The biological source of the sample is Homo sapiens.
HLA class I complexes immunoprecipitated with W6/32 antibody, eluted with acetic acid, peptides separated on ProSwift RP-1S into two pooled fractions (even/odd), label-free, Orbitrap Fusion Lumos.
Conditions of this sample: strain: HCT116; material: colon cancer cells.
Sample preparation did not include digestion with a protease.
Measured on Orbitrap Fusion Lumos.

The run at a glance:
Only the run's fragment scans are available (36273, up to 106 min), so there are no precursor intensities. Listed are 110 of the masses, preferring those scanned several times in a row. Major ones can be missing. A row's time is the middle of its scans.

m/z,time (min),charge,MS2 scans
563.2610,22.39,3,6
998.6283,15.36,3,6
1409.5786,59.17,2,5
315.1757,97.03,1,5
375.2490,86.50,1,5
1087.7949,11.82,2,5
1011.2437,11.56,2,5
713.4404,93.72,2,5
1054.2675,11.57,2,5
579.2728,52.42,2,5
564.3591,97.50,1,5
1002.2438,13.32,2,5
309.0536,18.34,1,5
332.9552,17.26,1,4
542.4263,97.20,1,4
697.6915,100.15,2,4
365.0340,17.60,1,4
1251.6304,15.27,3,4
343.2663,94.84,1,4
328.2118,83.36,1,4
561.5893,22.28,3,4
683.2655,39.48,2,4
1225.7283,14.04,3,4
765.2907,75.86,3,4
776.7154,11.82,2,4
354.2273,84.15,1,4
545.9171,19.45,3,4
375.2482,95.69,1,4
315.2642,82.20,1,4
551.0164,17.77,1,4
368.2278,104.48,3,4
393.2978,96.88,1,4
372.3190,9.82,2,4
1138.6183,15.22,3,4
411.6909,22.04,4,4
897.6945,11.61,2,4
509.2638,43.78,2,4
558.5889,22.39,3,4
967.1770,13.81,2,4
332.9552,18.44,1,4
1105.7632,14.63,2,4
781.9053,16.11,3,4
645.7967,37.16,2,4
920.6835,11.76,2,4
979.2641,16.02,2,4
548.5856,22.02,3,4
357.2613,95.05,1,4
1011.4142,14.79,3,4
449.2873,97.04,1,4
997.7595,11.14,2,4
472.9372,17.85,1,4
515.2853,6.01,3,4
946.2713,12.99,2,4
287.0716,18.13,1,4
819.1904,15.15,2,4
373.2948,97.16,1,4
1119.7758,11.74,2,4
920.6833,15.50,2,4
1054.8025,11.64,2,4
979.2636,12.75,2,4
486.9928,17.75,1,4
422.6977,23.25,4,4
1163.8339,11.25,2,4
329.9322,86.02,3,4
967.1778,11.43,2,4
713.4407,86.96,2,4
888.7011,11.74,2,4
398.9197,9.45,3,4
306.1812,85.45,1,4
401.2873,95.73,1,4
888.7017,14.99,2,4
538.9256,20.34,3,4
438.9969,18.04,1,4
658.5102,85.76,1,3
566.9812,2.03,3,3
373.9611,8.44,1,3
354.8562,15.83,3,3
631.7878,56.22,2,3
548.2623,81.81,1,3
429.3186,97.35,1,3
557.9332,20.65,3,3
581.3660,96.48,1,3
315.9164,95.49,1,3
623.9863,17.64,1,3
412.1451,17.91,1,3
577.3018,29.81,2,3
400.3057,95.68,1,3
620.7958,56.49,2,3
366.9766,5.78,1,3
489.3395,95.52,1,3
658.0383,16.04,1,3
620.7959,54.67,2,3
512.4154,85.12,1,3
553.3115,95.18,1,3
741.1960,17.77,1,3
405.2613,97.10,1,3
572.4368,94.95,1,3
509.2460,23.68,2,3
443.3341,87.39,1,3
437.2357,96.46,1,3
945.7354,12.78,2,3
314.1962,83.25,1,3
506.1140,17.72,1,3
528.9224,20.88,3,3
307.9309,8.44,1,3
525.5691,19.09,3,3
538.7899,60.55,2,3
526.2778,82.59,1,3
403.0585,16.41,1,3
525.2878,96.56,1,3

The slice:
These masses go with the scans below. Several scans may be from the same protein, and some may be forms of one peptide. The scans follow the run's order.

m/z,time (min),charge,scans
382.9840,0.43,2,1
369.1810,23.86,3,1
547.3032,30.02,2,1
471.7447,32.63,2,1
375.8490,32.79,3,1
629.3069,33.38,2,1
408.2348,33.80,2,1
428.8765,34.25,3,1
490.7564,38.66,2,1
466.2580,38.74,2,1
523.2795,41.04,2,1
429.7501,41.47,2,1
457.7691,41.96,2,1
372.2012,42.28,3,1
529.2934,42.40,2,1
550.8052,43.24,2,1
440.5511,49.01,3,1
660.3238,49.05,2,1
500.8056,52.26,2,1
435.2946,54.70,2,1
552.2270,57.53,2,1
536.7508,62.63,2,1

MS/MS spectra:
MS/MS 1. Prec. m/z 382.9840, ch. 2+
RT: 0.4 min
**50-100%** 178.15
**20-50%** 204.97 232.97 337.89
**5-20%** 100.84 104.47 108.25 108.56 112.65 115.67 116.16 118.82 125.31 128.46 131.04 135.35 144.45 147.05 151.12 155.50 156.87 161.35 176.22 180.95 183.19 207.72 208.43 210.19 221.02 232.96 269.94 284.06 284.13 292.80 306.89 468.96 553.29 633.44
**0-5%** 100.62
Peak annotations: -
Rank 1: not identified

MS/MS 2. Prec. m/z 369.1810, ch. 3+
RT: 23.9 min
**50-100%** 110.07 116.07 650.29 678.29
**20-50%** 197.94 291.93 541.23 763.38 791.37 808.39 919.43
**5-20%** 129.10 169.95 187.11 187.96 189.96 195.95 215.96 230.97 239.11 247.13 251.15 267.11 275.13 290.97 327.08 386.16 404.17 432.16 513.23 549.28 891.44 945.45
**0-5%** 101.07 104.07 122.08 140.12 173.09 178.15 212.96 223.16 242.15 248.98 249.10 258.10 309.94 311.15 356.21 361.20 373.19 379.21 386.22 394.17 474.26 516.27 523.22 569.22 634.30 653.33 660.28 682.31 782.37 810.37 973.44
Peak annotations:
101.07 → imm(Q)
110.07 → imm(H)
116.07 → y1
187.11 → y2
223.16 → int HL-CO
239.11 → a2
242.15 → int LQ
247.13 → int HH-CO
249.10 → b2-H2O
251.15 → int HL
267.11 → b2
275.13 → int HH
379.21 → int HLQ
386.16 → b3-H2O
404.17 → b3
513.23 → a4
516.27 → int HHLQ
523.22 → b4-H2O
541.23 → b4
650.29 → a5
660.28 → b5-H2O
678.29 → b5
763.38 → a6
791.37 → b6
891.44 → a7
919.43 → b7
973.44 → b8-NH3
Rank 1: HEHHHLQAP 0.99

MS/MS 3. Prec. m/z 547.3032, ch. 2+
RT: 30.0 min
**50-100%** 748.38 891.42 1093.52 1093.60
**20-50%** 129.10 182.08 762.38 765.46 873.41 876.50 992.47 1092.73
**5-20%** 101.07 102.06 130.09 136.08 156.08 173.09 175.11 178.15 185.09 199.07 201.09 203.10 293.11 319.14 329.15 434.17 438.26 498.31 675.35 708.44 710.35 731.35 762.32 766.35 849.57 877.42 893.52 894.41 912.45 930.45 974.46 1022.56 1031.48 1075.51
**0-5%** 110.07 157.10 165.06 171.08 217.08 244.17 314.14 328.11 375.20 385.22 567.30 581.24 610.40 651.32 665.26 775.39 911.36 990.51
Peak annotations:
101.07 → imm(Q)
102.06 → imm(E)
110.07 → imm(H)
156.08 → y1
173.09 → a2
201.09 → b2
329.15 → b3
385.22 → y3
438.26 → y8-H2O(2+)
498.31 → y4
708.44 → y6
765.46 → y7
876.50 → y8-NH3
893.52 → y8
1022.56 → y9
1093.60 → prec
Rank 1: AEQGPILTKH 0.99

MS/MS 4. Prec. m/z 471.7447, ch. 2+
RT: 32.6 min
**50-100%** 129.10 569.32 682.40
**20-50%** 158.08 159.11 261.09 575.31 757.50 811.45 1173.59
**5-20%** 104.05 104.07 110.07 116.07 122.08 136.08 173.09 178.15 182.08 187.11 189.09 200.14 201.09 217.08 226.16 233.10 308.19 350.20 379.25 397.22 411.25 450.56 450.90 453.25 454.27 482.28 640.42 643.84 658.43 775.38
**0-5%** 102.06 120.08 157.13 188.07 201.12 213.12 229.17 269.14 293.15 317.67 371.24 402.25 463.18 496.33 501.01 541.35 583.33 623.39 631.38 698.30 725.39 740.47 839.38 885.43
Peak annotations:
102.06 → imm(E)
104.05 → imm(M)
110.07 → imm(H)
233.10 → a2
261.09 → b2
397.22 → y7-H2O(2+)
411.25 → y3
482.28 → y4
569.32 → y5
682.40 → y6
811.45 → y7
Rank 1: MEISAHRV 0.99

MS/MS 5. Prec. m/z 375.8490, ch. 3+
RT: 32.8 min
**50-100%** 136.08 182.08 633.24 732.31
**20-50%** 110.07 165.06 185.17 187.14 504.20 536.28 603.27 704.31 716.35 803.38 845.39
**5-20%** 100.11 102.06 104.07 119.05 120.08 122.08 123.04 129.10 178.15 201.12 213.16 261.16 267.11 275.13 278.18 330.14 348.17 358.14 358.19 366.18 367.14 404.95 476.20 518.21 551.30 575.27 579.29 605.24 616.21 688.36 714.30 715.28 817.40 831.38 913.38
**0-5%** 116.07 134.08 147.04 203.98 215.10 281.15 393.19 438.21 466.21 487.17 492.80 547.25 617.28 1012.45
Peak annotations:
102.06 → imm(E)
110.07 → imm(H)
136.08 → imm(Y)
182.08 → y1
185.17 → a2
213.16 → b2
281.15 → y2
348.17 → int HEV-H2O
366.18 → int HEV
367.14 → int DNH
466.21 → int VDNH
504.20 → int DNHH
518.21 → int NHHE
547.25 → y4
551.30 → a5
579.29 → b5
688.36 → a6
716.35 → b6
817.40 → a7
845.39 → b7
913.38 → y7
1012.45 → y8
Rank 1: LVDNHHEVY 0.99

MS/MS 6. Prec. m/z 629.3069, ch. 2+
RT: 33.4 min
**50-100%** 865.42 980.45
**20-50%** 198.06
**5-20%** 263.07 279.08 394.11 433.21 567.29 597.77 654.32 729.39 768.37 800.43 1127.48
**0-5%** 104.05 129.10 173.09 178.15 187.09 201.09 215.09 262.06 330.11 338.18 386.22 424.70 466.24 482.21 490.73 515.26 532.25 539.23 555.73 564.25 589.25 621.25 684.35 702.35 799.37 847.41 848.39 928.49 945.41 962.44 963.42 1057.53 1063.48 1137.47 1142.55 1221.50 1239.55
Peak annotations:
173.09 → a2
201.09 → b2
386.22 → y3
515.26 → y4
729.39 → y6
800.43 → y7
928.49 → y8
1057.53 → y9
1142.55 → b10
Rank 1: AEEQATIERNP 0.90
Further peaks fit a co-eluting peptide: MM(+15.99)DPNSTQRY (2+, m/z 629.76): b2 279.08, y2 338.18, b3 394.11, y3 466.24, y4 567.29, y5 654.32, y6 768.37, y7 865.42, y8 980.45, y9 1127.48

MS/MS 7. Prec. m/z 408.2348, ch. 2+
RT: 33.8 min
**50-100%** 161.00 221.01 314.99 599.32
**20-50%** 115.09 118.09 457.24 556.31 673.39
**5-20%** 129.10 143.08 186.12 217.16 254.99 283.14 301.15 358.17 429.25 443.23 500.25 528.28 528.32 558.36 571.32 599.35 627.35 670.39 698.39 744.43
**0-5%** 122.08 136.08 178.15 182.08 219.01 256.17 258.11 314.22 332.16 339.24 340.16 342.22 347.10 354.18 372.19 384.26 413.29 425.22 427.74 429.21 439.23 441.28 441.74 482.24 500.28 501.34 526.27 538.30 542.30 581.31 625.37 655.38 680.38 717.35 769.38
Peak annotations:
115.09 → a2
118.09 → y1
143.08 → b2
217.16 → y2
256.17 → int GVV
258.11 → b3
301.15 → int DGK
342.22 → int GKGV
358.17 → int DGKG
372.19 → int ADGK
384.26 → int KGVV
425.22 → b5-H2O
443.23 → b5
482.24 → b6-H2O
500.25 → b6
501.34 → y5
558.36 → y6
571.32 → a7
581.31 → b7-H2O
599.32 → b7
655.38 → y7-H2O
670.39 → a8
673.39 → y7
680.38 → b8-H2O
698.39 → b8
744.43 → y8
Rank 1: AADGKGVVV 0.99

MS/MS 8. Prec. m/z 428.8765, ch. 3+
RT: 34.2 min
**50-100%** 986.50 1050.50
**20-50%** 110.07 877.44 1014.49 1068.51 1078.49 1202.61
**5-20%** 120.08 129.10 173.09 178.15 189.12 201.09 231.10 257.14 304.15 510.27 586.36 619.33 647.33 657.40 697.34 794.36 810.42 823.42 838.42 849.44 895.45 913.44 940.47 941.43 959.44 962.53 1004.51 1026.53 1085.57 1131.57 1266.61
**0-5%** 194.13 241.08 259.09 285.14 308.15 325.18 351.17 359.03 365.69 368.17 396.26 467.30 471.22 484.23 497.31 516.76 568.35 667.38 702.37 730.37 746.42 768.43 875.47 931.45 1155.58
Peak annotations:
110.07 → imm(H)
120.08 → imm(F)
189.12 → y2
231.10 → a2
241.08 → b2-H2O
259.09 → b2
471.22 → b7-H2O(2+)
510.27 → b4-H2O
647.33 → b5-H2O
794.36 → b6-H2O
895.45 → b7-CH4SO
931.45 → a7
941.43 → b7-H2O
959.44 → b7
962.53 → y8-CH4SO
1026.53 → y8
1078.49 → b8-H2O
1131.57 → b9-CH4SO
1155.58 → y9
Rank 1: EEIRHM(+15.99)FHVA 0.99

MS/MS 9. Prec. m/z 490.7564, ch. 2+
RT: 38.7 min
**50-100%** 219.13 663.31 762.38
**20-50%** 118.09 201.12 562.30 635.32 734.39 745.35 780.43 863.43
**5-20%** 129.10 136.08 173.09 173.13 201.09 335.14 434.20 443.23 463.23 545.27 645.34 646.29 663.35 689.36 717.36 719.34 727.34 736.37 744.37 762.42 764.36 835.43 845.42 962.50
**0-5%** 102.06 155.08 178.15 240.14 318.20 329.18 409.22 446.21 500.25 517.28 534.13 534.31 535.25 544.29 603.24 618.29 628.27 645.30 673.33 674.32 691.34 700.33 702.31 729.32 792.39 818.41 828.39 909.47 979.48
Peak annotations:
102.06 → imm(E)
118.09 → y1
136.08 → imm(Y)
173.09 → a2
201.09 → b2
201.12 → y2-H2O
219.13 → y2
318.20 → y3
329.18 → b3
335.14 → int NGY
434.20 → int NGYV
443.23 → b4
463.23 → int KNGY
500.25 → b5
635.32 → a6
645.30 → b6-H2O
646.29 → b6-NH3
663.31 → b6
734.39 → a7
744.37 → b7-H2O
745.35 → b7-NH3
762.38 → b7
762.42 → y7-H2O
780.43 → y7
835.43 → a8
845.42 → b8-H2O
863.43 → b8
909.47 → y8
Rank 1: AEKNGYVTV 0.99

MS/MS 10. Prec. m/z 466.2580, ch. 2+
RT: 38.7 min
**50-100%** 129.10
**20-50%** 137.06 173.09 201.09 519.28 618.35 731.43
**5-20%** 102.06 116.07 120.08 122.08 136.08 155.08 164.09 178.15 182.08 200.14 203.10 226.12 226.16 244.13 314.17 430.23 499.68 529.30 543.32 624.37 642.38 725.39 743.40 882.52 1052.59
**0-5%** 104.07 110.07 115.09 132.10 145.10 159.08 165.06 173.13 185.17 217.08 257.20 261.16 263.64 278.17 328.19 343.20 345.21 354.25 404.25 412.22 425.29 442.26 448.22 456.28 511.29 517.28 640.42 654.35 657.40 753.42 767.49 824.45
Peak annotations:
102.06 → imm(E)
173.09 → a2
201.09 → b2
314.17 → b3
328.19 → int LVD
343.20 → int VDK
404.25 → y4
430.23 → int VDKS
456.28 → int LVDK
519.28 → y5
618.35 → y6
725.39 → b7-H2O
731.43 → y7
743.40 → b7
824.45 → b8-H2O
Rank 1: AELVDKSVA 0.99

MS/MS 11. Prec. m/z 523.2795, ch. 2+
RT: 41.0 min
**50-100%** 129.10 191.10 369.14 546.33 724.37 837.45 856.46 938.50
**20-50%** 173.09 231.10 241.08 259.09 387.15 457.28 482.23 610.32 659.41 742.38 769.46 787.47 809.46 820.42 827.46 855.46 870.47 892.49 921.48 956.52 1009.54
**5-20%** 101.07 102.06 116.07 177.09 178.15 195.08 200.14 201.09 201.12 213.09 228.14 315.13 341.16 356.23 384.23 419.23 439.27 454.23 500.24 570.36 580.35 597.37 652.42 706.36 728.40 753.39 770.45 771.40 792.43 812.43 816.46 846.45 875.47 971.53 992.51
Peak annotations:
101.07 → imm(Q)
102.06 → a1
173.09 → y2-H2O
191.10 → y2
200.14 → int NL-CO
228.14 → int NL
231.10 → a2
241.08 → b2-H2O
259.09 → b2
356.23 → int IKN
369.14 → b3-H2O
387.15 → b3
419.23 → b7-H2O(2+)
457.28 → int KNLT
482.23 → b4-H2O
500.24 → b4
546.33 → y5
610.32 → b5-H2O
659.41 → y6
724.37 → b6-H2O
742.38 → b6
769.46 → y7-H2O
770.45 → y7-NH3
787.47 → y7
827.46 → a7
837.45 → b7-H2O
855.46 → b7
938.50 → b8-H2O
956.52 → b8
Rank 1: EEQIKNLTA 0.99

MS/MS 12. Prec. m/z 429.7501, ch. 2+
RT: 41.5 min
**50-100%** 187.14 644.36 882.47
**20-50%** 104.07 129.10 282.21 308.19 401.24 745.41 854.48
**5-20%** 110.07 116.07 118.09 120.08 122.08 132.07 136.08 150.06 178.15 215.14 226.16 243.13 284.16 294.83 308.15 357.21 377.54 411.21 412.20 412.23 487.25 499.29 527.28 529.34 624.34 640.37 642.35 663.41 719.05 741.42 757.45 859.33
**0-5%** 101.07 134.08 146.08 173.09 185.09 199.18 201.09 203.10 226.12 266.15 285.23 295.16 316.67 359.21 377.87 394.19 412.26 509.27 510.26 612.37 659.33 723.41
Peak annotations:
118.09 → y1
187.14 → a2
215.14 → b2
266.15 → int PSV-H2O
284.16 → int PSV
357.21 → int LDK
401.24 → y4
412.26 → int KPSV
529.34 → y5
624.34 → b6-H2O
642.35 → b6
644.36 → y6
723.41 → b7-H2O
741.42 → b7
757.45 → y7
Rank 1: TLDKPSVV 0.99

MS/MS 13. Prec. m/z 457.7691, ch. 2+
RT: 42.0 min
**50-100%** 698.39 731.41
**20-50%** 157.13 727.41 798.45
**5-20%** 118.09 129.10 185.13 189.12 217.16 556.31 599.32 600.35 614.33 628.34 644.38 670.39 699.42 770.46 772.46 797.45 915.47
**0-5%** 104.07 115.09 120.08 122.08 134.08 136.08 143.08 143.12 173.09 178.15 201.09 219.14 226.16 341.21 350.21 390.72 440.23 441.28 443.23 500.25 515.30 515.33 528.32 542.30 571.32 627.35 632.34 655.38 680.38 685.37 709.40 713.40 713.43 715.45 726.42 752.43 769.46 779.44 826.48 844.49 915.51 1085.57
Against scan 7, this peptide measures about 99.07 Da heavier. Recurring here: that scan's b2, b5, b6, b7, b8, y1 and y2. Moved by the same mass: that scan's y7 to 772.46 (y8 here).
Peak annotations:
115.09 → a2
118.09 → y1
143.08 → b2
217.16 → y2
443.23 → b5
500.25 → b6
571.32 → a7
599.32 → b7
670.39 → a8
680.38 → b8-H2O
698.39 → b8
769.46 → a9
772.46 → y8
779.44 → b9-H2O
797.45 → b9
Rank 1: AADGKGVVVV 0.99
Further peaks fit a co-eluting peptide: ALSERAVAV (2+, m/z 458.27): b2 185.13, y2 189.12, y5 515.33, b6 628.34, y6 644.38, b7 727.41, y7 731.41, b8 798.45, y8 844.49

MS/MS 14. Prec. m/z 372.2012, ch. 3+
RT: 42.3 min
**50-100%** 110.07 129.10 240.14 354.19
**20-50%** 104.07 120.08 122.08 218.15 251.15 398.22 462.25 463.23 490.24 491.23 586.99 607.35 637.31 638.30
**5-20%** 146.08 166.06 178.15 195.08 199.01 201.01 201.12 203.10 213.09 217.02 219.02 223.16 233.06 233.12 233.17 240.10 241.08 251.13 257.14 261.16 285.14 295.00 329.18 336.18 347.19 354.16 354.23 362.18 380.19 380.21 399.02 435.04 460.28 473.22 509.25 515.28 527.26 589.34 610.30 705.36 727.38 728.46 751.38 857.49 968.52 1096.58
Peak annotations:
110.07 → imm(H)
120.08 → imm(F)
201.12 → y2-NH3
218.15 → y2
240.10 → b2-H2O
241.08 → b2-NH3
329.18 → y3-H2O
347.19 → y3
362.18 → int ELH-H2O
380.19 → int ELH
398.22 → int LHF
460.28 → y4
490.24 → b4-H2O
491.23 → b4-NH3
527.26 → int ELHF
589.34 → y5-H2O
607.35 → y5
637.31 → b5-H2O
638.30 → b5-NH3
727.38 → y6-NH3
751.38 → b6-NH3
857.49 → y7
968.52 → y8-H2O
Rank 1: QELHFIEKA 0.99

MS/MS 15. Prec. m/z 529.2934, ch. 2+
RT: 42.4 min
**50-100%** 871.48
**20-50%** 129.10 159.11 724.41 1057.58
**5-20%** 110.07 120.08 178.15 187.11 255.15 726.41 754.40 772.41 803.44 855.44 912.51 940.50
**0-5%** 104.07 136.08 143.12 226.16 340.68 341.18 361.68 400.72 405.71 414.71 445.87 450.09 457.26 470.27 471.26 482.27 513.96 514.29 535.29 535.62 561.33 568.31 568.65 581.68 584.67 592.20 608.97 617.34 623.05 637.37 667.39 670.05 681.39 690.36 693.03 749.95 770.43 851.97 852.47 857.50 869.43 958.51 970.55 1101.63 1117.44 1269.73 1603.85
Peak annotations:
110.07 → imm(H)
120.08 → imm(F)
159.11 → a2
187.11 → b2
255.15 → y2
482.27 → y4
667.39 → y6
690.36 → b7
724.41 → y7
803.44 → b8
871.48 → y8
912.51 → a9
940.50 → b9
970.55 → y9
1057.58 → prec
Rank 1: SVFGGKNIHV 0.99

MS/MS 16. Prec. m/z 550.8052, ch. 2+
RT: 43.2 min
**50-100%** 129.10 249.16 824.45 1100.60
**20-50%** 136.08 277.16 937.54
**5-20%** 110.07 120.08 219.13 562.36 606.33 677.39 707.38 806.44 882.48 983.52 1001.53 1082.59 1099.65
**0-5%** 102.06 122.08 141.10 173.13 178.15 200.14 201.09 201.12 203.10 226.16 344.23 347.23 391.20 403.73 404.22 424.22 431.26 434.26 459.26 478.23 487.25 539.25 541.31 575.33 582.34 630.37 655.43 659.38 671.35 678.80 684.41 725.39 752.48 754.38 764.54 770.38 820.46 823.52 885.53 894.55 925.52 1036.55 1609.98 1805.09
Peak annotations:
120.08 → imm(F)
136.08 → imm(Y)
201.12 → y2-H2O
219.13 → y2
249.16 → a2
277.16 → b2
344.23 → int KSK
347.23 → y3
391.20 → int FDK
403.73 → y7-H2O(2+)
404.22 → y7-NH3(2+)
424.22 → b3
434.26 → y4
459.26 → int DKSK
478.23 → int FDKS
539.25 → b4
562.36 → y5
659.38 → y6-H2O
677.39 → y6
754.38 → b6
806.44 → y7-H2O
824.45 → y7
882.48 → b7
937.54 → y8
983.52 → b8
1100.60 → prec
Rank 1: YLFDKSKTV 0.99

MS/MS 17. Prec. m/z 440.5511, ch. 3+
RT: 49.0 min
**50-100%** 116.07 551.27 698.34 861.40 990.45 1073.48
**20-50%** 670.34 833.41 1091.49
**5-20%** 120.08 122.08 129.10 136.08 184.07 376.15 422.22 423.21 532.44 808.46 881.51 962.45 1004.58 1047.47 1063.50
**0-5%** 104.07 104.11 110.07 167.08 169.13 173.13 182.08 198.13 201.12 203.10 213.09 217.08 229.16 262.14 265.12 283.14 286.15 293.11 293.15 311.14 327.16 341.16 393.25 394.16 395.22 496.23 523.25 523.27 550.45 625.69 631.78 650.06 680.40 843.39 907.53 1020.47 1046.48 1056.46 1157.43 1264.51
Peak annotations:
110.07 → imm(H)
116.07 → y1
120.08 → imm(F)
136.08 → imm(Y)
203.10 → b3-H2O(2+)
229.16 → y2
265.12 → int YE-CO
283.14 → int FY-CO
286.15 → b2
293.11 → int YE
311.14 → int FY
341.16 → b5-NH3(2+)
376.15 → int YET-H2O
394.16 → int YET
395.22 → a3
423.21 → b3
523.27 → a4
551.27 → b4
670.34 → a5
698.34 → b5
833.41 → a6
843.39 → b6-H2O
861.40 → b6
962.45 → a7
990.45 → b7
1063.50 → a8
1073.48 → b8-H2O
1091.49 → b8
Rank 1: REHQFYETLP 0.99

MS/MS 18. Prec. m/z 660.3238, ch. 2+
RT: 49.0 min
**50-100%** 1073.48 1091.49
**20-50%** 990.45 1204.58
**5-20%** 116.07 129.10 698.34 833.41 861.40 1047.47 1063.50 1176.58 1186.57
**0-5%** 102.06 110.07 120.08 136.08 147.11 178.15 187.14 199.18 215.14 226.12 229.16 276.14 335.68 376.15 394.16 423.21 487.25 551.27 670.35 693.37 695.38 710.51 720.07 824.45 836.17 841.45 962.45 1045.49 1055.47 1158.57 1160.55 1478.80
Same neutral mass as scan 17, at another charge and at about the same time. The peaks in common include scan 17's b3, b4, b5, b6, b7, b8, y1 and y2.
Peak annotations:
102.06 → imm(E)
110.07 → imm(H)
116.07 → y1
120.08 → imm(F)
136.08 → imm(Y)
187.14 → int TL-CO
215.14 → int TL
229.16 → y2
376.15 → int YET-H2O
394.16 → int YET
423.21 → b3
551.27 → b4
670.35 → a5
698.34 → b5
833.41 → a6
861.40 → b6
962.45 → a7
990.45 → b7
1063.50 → a8
1073.48 → b8-H2O
1091.49 → b8
1176.58 → a9
1186.57 → b9-H2O
1204.58 → b9
Rank 1: REHQFYETLP 0.99

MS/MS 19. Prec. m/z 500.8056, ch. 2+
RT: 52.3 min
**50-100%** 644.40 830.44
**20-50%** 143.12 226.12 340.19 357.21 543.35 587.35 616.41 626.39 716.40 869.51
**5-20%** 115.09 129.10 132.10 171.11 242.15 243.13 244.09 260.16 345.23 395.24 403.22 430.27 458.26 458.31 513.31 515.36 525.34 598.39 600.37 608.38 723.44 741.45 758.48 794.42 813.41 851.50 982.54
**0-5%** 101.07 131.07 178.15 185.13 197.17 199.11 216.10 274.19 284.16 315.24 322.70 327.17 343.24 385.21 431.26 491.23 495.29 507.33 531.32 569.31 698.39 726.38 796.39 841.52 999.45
Peak annotations:
101.07 → imm(Q)
132.10 → y1
199.11 → int TP
226.12 → int PQ
242.15 → y2-H2O
243.13 → y2-NH3
260.16 → y2
322.70 → b6(2+)
327.17 → int TPQ
340.19 → y3-NH3
357.21 → y3
403.22 → int STIT
430.27 → b4
458.26 → y4
515.36 → a5
525.34 → b5-H2O
543.35 → b5
616.41 → a6
626.39 → b6-H2O
644.40 → b6
723.44 → b7-H2O
741.45 → b7
841.52 → a8
851.50 → b8-H2O
869.51 → b8
Rank 1: KISTITPQI 0.99
Further peaks fit a co-eluting peptide: GLNEEIARV (2+, m/z 500.77): b2 171.11, y2 274.19, y3 345.23, y4 458.31, y5 587.35, y6 716.40, y7 830.44

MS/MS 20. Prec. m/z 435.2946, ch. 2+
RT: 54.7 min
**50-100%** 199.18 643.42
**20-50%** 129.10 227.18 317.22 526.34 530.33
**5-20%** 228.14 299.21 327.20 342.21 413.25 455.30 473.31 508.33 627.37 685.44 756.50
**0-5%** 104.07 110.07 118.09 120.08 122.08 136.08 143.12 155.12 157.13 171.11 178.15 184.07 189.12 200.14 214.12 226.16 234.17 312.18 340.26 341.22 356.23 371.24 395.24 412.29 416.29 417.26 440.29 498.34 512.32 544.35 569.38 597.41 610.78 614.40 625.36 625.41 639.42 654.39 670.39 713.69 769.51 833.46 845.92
Peak annotations:
118.09 → y1
171.11 → y2-H2O
189.12 → y2
199.18 → a2
200.14 → int KA
214.12 → int GGV
227.18 → b2
228.14 → int LGG
299.21 → y3-H2O
317.22 → y3
327.20 → int LGGV
340.26 → b3
341.22 → int ILGG
342.21 → int GGVK
356.23 → int GVKA
416.29 → y4
473.31 → y5
530.33 → y6
643.42 → y7
756.50 → y8
Rank 1: IILGGVKAV 0.99

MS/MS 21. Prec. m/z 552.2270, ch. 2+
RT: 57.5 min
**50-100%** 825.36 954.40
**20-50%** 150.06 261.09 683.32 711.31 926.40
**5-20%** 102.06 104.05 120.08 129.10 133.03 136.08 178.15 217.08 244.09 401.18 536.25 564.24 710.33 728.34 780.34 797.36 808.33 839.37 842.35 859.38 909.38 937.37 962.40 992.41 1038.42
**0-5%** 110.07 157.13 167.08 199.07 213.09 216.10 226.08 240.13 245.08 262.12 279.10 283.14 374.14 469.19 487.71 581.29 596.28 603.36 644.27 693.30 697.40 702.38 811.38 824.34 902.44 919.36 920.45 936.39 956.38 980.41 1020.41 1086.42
Peak annotations:
102.06 → imm(E)
104.05 → imm(M)
120.08 → imm(F)
136.08 → imm(Y)
150.06 → y1
216.10 → int NE-CO
217.08 → a2
226.08 → int NE-H2O
244.09 → int NE
245.08 → b2
261.09 → y2-H2O
262.12 → int FN
279.10 → y2
401.18 → b3
469.19 → b7-NH3(2+)
536.25 → a4
564.24 → b4
581.29 → int RYFN
596.28 → int ERYF
683.32 → a5
693.30 → b5-H2O
711.31 → b5
797.36 → a6
808.33 → b6-NH3
825.36 → b6
842.35 → y6-NH3
859.38 → y6
926.40 → a7
936.39 → b7-H2O
937.37 → b7-NH3
954.40 → b7
Rank 1: DERYFNEM 0.99

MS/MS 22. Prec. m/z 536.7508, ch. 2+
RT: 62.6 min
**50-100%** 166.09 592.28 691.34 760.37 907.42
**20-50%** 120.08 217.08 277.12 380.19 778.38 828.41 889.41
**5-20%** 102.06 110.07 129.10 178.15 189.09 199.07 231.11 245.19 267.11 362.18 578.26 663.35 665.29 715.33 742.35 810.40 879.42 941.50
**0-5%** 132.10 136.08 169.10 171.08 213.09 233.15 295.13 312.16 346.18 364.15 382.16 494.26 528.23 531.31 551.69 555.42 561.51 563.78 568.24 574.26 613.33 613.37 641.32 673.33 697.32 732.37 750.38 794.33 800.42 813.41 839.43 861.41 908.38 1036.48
Peak annotations:
102.06 → imm(E)
110.07 → imm(H)
120.08 → imm(F)
166.09 → y1
189.09 → int SE-CO
199.07 → int SE-H2O
213.09 → int PD
217.08 → int SE
267.11 → b2
277.12 → y2-H2O
295.13 → y2
312.16 → int PDV
346.18 → b6(2+)
362.18 → b3-H2O
364.15 → y3-H2O
380.19 → b3
382.16 → y3
528.23 → int PDVSE
574.26 → b5-H2O
592.28 → b5
663.35 → a6
673.33 → b6-H2O
691.34 → b6
750.38 → a7
760.37 → b7-H2O
778.38 → b7
879.42 → a8
889.41 → b8-H2O
907.42 → b8
Rank 1: HELPDVSEF 0.99

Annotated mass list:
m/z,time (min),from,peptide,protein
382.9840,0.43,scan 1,unassigned,-
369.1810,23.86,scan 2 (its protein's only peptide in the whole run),HEHHHLQAP,C1GALT1C1 (rests on one peptide)
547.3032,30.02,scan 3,AEQGPILTKH,ILF3
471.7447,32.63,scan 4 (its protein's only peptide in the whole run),MEISAHRV,KLHL2 (rests on one peptide)
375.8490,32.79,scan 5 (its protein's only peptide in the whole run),LVDNHHEVY,SVIL (rests on one peptide)
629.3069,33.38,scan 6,AEEQATIERNP,MRPS7
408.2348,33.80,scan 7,AADGKGVVV,RPL28
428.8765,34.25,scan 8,EEIRHM(+15.99)FHVA,ACACA
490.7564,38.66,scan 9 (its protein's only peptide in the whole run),AEKNGYVTV,SNF8 (rests on one peptide)
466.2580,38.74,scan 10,AELVDKSVA,CHD2
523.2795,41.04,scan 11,EEQIKNLTA,MLLT10
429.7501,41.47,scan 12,TLDKPSVV,ARHGEF2
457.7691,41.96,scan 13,AADGKGVVVV,RPL28
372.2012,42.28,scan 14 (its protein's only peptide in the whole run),QELHFIEKA,ATP13A1 (rests on one peptide)
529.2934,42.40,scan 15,SVFGGKNIHV,APPBP2
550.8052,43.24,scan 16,YLFDKSKTV,CHUK
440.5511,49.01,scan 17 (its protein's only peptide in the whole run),REHQFYETLP,IP6K2 (rests on one peptide)
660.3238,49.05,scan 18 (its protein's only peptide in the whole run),REHQFYETLP,IP6K2 (rests on one peptide)
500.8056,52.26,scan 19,KISTITPQI,CDC27
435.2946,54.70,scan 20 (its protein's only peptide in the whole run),IILGGVKAV,UBA1 (rests on one peptide)
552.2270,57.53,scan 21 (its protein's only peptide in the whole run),DERYFNEM,CCDC6 (rests on one peptide)
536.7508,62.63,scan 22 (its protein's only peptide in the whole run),HELPDVSEF,EMC7 (rests on one peptide)

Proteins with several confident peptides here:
- Scans 7 and 13: 2 peptides of Large ribosomal subunit protein eL28 (RPL28, P46779). These scans cover residues 54-63 of its 137 residues.